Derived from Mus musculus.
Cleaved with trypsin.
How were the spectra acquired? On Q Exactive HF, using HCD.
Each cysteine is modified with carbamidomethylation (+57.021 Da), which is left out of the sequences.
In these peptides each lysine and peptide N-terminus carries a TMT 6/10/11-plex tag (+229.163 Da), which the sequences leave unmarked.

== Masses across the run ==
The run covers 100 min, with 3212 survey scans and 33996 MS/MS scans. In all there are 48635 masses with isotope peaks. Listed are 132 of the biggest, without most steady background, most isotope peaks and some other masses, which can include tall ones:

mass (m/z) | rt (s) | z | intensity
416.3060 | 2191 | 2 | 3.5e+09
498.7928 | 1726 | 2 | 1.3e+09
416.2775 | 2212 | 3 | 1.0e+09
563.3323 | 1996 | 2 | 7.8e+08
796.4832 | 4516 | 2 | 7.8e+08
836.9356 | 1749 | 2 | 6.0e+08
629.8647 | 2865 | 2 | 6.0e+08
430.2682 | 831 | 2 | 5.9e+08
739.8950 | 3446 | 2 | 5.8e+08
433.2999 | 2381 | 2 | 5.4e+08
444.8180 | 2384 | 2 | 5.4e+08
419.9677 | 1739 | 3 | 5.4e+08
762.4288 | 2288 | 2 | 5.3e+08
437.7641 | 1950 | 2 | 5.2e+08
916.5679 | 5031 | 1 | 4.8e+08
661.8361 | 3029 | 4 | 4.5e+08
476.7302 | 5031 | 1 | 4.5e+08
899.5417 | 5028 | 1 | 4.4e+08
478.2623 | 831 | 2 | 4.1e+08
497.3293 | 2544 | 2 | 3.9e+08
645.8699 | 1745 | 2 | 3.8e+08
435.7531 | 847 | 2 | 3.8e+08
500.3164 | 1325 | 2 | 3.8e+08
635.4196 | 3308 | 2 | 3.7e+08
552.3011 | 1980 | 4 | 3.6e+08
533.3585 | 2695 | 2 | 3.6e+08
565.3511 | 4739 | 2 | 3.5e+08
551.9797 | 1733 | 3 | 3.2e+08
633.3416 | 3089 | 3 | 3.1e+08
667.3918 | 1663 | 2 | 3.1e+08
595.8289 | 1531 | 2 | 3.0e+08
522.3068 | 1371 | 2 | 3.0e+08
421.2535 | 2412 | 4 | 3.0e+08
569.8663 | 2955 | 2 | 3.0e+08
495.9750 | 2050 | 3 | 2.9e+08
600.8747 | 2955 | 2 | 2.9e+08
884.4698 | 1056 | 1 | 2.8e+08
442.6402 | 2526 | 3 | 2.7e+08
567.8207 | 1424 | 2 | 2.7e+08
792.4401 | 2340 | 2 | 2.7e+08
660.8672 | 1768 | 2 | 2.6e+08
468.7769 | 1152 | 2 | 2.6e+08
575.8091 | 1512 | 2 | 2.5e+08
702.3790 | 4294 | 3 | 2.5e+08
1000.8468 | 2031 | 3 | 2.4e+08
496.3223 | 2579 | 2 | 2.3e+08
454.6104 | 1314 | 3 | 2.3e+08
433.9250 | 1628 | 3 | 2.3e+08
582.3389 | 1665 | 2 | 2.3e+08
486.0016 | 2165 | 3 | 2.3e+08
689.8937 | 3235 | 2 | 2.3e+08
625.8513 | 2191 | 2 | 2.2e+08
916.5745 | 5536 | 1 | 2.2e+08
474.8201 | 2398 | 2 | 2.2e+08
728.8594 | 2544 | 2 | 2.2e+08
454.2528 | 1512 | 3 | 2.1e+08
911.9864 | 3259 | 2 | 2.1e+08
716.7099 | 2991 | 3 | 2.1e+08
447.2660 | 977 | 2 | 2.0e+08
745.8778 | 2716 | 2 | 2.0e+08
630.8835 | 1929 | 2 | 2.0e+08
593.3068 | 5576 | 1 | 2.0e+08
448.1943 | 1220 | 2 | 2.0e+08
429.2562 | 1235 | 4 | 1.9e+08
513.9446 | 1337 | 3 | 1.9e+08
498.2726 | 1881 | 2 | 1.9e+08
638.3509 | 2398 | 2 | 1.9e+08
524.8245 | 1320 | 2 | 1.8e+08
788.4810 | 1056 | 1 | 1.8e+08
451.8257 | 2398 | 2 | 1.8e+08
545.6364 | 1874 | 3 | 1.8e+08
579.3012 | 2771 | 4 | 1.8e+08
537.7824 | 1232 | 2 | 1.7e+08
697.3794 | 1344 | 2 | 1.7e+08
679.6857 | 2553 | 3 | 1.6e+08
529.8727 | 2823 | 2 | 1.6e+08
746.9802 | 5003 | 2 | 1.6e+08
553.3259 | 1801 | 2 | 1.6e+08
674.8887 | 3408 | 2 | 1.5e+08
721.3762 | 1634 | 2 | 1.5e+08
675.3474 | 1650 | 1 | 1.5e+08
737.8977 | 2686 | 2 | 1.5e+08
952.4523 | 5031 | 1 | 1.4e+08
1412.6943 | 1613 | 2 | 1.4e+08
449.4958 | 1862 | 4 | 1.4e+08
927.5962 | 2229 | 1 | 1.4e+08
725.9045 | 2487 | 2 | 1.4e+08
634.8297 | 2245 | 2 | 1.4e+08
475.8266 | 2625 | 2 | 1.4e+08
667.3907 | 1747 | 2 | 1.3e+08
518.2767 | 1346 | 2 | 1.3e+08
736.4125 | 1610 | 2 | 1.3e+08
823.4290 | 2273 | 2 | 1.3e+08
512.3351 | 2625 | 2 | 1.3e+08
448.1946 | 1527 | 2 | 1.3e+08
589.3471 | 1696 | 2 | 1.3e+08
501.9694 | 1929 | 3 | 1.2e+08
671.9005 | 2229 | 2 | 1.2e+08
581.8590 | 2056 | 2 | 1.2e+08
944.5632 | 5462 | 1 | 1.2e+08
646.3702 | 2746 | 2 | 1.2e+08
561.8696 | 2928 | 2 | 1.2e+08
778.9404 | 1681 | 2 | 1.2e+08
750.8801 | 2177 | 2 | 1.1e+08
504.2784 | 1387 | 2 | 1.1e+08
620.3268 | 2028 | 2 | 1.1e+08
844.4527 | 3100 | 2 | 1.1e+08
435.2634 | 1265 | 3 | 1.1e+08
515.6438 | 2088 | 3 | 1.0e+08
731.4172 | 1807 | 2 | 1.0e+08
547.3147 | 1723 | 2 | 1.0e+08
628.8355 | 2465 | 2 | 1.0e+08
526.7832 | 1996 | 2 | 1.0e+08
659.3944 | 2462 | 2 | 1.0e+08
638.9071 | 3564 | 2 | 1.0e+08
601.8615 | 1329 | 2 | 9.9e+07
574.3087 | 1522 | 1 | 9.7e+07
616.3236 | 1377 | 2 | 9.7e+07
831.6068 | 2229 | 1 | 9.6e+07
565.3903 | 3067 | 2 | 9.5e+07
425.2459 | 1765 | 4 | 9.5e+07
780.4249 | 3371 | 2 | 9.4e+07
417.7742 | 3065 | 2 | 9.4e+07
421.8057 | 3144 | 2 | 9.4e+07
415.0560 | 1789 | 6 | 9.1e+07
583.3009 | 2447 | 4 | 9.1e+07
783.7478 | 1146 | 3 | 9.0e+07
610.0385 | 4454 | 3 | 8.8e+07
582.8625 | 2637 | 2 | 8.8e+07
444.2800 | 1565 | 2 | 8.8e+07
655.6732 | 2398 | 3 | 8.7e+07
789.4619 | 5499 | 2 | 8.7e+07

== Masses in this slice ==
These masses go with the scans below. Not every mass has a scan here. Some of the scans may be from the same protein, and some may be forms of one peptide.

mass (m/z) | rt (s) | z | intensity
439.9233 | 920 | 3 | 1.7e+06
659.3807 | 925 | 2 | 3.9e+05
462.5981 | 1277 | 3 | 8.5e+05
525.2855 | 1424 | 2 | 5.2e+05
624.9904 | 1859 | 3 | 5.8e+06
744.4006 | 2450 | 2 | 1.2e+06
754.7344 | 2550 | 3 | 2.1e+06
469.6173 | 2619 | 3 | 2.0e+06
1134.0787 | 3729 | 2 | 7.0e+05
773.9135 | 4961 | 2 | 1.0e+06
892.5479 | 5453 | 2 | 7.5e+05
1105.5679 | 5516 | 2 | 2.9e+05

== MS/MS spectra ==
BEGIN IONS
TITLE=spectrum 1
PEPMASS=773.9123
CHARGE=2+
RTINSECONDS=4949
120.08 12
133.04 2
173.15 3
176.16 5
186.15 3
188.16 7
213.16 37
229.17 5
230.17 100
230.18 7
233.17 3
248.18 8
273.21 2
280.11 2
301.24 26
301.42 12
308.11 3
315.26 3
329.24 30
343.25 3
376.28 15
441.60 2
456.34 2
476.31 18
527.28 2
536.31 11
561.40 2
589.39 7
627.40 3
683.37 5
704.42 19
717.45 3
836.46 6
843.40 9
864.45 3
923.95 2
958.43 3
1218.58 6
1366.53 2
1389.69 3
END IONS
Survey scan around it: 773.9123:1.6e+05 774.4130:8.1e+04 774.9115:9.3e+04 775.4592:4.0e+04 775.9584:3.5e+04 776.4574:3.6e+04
Peaks accounted for: 230.17 is intact tag | 329.24 is b1 | 301.24 is a1 | 704.42 is b4 | 476.31 is b2 | 376.28 is y1 | 120.08 is imm(F) | 536.31 is y2 | 843.40 is y4 | 589.39 is b3 | 1218.58 is y7 | 836.46 is a5 | 683.37 is y3 | 864.45 is b5 | 958.43 is y5 | 308.11 is int CF | 561.40 is a3 | 133.04 is imm(C(cam)) | 280.11 is int CF-CO
Peptide matches:
- VFLDCFCK (prob. 0.99)

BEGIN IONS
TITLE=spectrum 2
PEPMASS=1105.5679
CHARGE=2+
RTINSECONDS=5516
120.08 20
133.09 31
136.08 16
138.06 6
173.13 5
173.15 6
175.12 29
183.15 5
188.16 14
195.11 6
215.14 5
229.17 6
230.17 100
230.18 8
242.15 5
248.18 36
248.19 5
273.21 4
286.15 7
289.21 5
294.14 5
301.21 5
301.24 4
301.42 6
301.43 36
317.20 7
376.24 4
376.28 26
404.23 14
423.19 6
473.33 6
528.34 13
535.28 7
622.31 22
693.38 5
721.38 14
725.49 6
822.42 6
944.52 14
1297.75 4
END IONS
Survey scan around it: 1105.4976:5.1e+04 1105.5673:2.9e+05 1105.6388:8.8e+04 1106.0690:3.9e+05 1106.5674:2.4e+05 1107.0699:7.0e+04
Peaks accounted for: 230.17 is intact tag | 175.12 is y1 | 622.31 is b4 | 944.52 is y8 | 721.38 is b5 | 404.23 is b2 | 317.20 is b1 | 286.15 is y2-NH3 | 535.28 is b3 | 822.42 is b6 | 289.21 is a1 | 693.38 is a5 | 376.24 is a2
Peptide matches:
- SSMSVTSLEDELQASIQR (prob. 0.90)

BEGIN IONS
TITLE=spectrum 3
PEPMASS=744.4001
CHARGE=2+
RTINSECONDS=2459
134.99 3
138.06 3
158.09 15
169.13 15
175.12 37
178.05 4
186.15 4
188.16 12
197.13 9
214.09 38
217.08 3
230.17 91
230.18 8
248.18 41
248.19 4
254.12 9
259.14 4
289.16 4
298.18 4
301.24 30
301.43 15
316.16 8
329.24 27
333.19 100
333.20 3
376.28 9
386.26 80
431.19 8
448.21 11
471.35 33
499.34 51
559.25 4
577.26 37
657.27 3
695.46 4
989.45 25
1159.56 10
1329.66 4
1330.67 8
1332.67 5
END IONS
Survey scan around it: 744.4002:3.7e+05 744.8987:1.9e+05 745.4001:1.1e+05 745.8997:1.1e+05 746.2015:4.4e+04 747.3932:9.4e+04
Peaks accounted for: 333.19 is y3 | 230.17 is intact tag | 386.26 is b2 | 499.34 is b3 | 175.12 is y1 | 577.26 is y5 | 471.35 is a3 | 301.24 is a1 | 329.24 is b1 | 989.45 is y9 | 169.13 is int PV-CO | 158.09 is y1-NH3 | 448.21 is y4 | 1159.56 is y11 | 197.13 is int PV | 316.16 is y3-NH3 | 431.19 is y4-NH3 | 695.46 is b5 | 259.14 is y2-NH3 | 298.18 is int PVT | 559.25 is y5-H2O | 657.27 is int PVTDEN[+0.9840] | 217.08 is int TD
Peptide matches:
- VGIPVTDEN[+0.9840]GTR (prob. 0.99)

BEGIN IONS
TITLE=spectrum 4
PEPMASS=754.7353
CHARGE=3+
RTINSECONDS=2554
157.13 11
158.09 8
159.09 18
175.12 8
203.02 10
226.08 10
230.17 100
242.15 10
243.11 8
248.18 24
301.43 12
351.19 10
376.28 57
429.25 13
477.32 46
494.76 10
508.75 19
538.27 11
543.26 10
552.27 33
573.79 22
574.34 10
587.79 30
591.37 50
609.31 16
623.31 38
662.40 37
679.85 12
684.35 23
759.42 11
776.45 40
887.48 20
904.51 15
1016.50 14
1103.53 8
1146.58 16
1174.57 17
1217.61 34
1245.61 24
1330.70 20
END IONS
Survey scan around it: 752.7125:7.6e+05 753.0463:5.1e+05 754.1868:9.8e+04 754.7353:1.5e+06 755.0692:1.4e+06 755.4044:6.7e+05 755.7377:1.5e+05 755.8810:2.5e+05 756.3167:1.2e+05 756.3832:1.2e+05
Peaks accounted for: 230.17 is intact tag | 376.28 is y1 | 591.37 is y3 | 477.32 is y2 | 776.45 is y5 | 623.31 is b9^2+ | 662.40 is y4 | 1217.61 is a9 | 552.27 is b7^2+ | 587.79 is b8^2+ | 1245.61 is b9 | 684.35 is b4-NH3 | 887.48 is y6-NH3 | 508.75 is b6^2+ | 159.09 is imm(W) | 1174.57 is b8 | 1146.58 is a8 | 904.51 is y6 | 1016.50 is b6 | 679.85 is b10^2+ | 759.42 is y5-NH3 | 351.19 is b4^2+ | 574.34 is y3-NH3 | 242.15 is int LQ | 543.26 is b7-H2O^2+ | 1103.53 is b7 | 243.11 is int QN
Peptide matches:
- GREEWESAALQNANTK (prob. 0.99)

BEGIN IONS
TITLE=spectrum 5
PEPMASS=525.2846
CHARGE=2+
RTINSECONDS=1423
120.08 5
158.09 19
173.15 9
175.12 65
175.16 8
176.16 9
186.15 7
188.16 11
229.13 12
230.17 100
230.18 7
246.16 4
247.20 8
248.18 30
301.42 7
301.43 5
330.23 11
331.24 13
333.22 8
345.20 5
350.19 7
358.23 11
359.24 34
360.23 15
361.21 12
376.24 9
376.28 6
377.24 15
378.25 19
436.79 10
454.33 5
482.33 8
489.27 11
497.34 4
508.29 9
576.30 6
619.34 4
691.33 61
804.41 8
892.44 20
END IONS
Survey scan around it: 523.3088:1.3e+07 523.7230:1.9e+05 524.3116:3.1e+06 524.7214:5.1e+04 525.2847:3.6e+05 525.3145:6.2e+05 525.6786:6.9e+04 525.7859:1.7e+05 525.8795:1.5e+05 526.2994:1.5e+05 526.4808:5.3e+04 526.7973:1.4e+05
Peaks accounted for: 230.17 is intact tag | 175.12 is y1 | 691.33 is b4 | 359.24 is y3 | 158.09 is y1-NH3 | 361.21 is b1 | 229.13 is y2-NH3 | 489.27 is b2 | 804.41 is b5 | 333.22 is a1 | 576.30 is b3 | 246.16 is y2
Peptide matches:
- MQSDLAR (prob. 0.99)

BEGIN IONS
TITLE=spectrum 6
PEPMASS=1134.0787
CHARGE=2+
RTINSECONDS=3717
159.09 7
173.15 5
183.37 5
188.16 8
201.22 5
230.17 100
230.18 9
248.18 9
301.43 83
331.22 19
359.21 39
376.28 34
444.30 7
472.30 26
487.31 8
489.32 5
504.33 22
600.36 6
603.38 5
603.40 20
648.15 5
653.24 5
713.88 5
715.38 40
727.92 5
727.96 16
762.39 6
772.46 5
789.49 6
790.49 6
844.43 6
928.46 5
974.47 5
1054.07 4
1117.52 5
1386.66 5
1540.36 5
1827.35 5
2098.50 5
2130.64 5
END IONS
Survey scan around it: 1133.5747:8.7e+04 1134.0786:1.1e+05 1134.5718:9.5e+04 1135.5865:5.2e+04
Peaks accounted for: 230.17 is intact tag | 715.38 is b4 | 359.21 is b1 | 376.28 is y1 | 472.30 is b2 | 504.33 is y2 | 603.40 is y3 | 331.22 is a1 | 487.31 is y2-NH3 | 159.09 is imm(W) | 444.30 is a2 | 844.43 is b5 | 790.49 is y4 M+1 | 789.49 is y4 | 600.36 is b3 | 772.46 is y4-NH3 | 1117.52 is b8
Peptide matches:
- ELQDEESGSCLWVQK picked at isotope +1 (prob. 0.99)

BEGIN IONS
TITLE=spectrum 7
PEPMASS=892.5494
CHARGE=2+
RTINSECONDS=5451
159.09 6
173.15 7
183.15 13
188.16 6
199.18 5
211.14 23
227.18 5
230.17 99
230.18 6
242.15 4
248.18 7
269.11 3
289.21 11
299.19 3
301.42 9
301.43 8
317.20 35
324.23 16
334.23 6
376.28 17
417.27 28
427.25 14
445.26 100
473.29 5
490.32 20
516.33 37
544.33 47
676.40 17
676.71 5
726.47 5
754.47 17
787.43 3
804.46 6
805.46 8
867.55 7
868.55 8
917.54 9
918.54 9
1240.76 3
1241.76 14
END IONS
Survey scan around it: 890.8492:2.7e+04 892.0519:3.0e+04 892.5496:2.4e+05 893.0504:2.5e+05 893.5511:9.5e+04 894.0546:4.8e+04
Peaks accounted for: 445.26 is b2 | 230.17 is intact tag | 544.33 is b3 | 516.33 is a3 | 317.20 is b1 | 417.27 is a2 | 211.14 is int PI | 490.32 is y2 | 754.47 is b5 | 376.28 is y1 | 676.40 is y3 | 324.23 is int PII | 427.25 is b2-H2O | 183.15 is int PI-CO | 289.21 is a1 | 918.54 is y5 M+1 | 917.54 is y5 | 867.55 is b6 | 804.46 is y4 | 159.09 is imm(W) | 726.47 is a5 | 227.18 is int II | 473.29 is y2-NH3 | 199.18 is int II-CO | 242.15 is int LQ | 1240.76 is y8 | 787.43 is y4-NH3
Peptide matches:
- SQVPIILQWNK (prob. 0.99)

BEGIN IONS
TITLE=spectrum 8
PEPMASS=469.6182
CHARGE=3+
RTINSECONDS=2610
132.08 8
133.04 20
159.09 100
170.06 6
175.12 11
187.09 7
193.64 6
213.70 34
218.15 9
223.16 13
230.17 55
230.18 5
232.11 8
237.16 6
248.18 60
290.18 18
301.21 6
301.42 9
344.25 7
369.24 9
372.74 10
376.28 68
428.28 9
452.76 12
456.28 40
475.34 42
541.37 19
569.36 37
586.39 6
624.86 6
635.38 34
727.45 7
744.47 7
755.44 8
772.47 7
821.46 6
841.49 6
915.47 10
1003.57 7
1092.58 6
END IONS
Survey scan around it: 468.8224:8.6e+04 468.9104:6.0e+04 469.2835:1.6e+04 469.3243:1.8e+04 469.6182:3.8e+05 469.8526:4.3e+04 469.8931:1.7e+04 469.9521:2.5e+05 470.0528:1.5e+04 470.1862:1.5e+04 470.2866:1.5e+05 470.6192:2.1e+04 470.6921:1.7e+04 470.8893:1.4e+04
Peaks accounted for: 159.09 is imm(W) | 376.28 is y1 | 230.17 is intact tag | 475.34 is y2 | 456.28 is b2-NH3 | 569.36 is b3-NH3 | 635.38 is y3 | 133.04 is imm(C(cam)) | 915.47 is b5-NH3 | 755.44 is b4-NH3 | 744.47 is a4 | 772.47 is b4 | 586.39 is b3 | 237.16 is b2^2+ | 821.46 is y4 | 193.64 is b1^2+
Peptide matches:
- RSLWCVK (prob. 0.99)

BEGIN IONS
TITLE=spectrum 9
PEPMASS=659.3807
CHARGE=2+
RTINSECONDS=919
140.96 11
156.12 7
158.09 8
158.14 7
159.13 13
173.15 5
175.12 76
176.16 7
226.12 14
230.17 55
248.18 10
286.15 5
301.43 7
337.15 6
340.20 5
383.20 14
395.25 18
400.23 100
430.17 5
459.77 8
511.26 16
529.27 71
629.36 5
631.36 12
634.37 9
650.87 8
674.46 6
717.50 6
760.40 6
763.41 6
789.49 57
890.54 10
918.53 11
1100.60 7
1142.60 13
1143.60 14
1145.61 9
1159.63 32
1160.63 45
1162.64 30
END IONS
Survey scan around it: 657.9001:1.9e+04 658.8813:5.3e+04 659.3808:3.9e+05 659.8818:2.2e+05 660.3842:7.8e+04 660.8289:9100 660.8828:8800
Peaks accounted for: 400.23 is y3 | 175.12 is y1 | 529.27 is y4 | 789.49 is b3 | 230.17 is intact tag | 511.26 is y4-H2O | 383.20 is y3-NH3 | 226.12 is int PQ | 918.53 is b4 | 890.54 is a4 | 650.87 is p-NH3^2+ | 158.09 is y1-NH3 | 459.77 is b4^2+ | 674.46 is b2 | 286.15 is y2-NH3
Peptide matches:
- SKDEPQR (prob. 0.98)

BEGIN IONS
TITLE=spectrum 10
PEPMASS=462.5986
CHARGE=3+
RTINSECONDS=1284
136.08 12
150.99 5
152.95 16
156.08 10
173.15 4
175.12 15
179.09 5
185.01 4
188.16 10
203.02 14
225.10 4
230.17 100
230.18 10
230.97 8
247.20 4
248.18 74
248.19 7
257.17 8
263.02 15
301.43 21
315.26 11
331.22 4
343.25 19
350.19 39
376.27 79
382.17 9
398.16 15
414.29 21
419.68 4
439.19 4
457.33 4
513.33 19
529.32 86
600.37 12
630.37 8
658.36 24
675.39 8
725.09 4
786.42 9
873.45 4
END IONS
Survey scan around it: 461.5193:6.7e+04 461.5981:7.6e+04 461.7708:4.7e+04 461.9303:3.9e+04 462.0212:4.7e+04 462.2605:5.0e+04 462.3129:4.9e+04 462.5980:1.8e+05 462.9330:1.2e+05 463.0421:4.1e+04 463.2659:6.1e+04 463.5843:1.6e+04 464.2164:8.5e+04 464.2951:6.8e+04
Peaks accounted for: 230.17 is intact tag | 529.32 is b3 | 376.27 is y1 | 658.36 is b4 | 414.29 is b2 | 343.25 is b1 | 513.33 is y2 | 600.37 is y3 | 315.26 is a1 | 786.42 is b5 | 257.17 is y2^2+ | 630.37 is a4 | 873.45 is b6 | 225.10 is int SH
Peptide matches:
- LADEQSHK (prob. 0.99)

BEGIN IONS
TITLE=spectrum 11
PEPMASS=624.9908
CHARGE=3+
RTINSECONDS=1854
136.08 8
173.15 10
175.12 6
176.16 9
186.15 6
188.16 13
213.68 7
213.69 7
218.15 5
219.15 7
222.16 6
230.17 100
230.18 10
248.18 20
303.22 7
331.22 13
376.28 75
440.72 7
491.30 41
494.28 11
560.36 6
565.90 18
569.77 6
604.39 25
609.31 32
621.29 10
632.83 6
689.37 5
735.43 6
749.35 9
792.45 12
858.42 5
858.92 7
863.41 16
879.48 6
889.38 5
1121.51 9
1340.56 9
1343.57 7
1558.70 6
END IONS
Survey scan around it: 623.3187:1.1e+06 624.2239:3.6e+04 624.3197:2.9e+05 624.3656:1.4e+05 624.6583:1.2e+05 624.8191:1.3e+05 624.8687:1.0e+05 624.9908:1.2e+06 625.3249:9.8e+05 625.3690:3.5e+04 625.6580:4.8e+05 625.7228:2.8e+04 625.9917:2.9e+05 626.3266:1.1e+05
Peaks accounted for: 230.17 is intact tag | 376.28 is y1 | 491.30 is y2 | 609.31 is b3 | 604.39 is y3 | 863.41 is b5-NH3 | 331.22 is b1 | 792.45 is y5 | 494.28 is b2 | 749.35 is b11^2+ | 1121.51 is b8-NH3 | 136.08 is imm(Y) | 440.72 is b5^2+ | 303.22 is a1 | 879.48 is y6 | 632.83 is y9^2+ | 735.43 is y4 | 569.77 is b8^2+
Peptide matches:
- TYDRDNSGMIDK (prob. 0.99)

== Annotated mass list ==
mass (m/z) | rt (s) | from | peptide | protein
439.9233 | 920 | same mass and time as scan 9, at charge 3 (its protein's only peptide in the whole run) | SKDEPQR | Cd9 (rests on one peptide)
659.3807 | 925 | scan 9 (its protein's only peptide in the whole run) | SKDEPQR | Cd9 (rests on one peptide)
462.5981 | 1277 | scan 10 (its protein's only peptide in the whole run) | LADEQSHK | Hgsnat (rests on one peptide)
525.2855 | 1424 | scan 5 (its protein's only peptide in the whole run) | MQSDLAR | Ppl (rests on one peptide)
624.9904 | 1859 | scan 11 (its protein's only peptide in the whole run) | TYDRDNSGMIDK | Pdcd6 (rests on one peptide)
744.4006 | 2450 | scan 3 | VGIPVTDEN[+0.9840]GTR | Sfxn1
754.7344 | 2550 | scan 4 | GREEWESAALQNANTK | Ubr4
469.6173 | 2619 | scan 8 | RSLWCVK | Trpv2
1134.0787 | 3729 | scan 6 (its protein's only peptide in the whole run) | ELQDEESGSCLWVQK picked at isotope +1 | Ddn (rests on one peptide)
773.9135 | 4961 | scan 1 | VFLDCFCK | Ubr4
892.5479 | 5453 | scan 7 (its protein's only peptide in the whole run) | SQVPIILQWNK | Lgi2 (rests on one peptide)
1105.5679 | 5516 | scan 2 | SSMSVTSLEDELQASIQR | Sfxn1

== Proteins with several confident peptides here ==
- Scans 1 and 4: 2 peptides of E3 ubiquitin-protein ligase UBR4 (Ubr4, A2AN08). These scans cover residues 4654-4661 and 4897-4912 of its 5180 residues.
- Scans 2 and 3: 2 peptides of Sideroflexin-1 (Sfxn1, Q99JR1). These scans cover residues 203-214 and 291-308 of its 322 residues.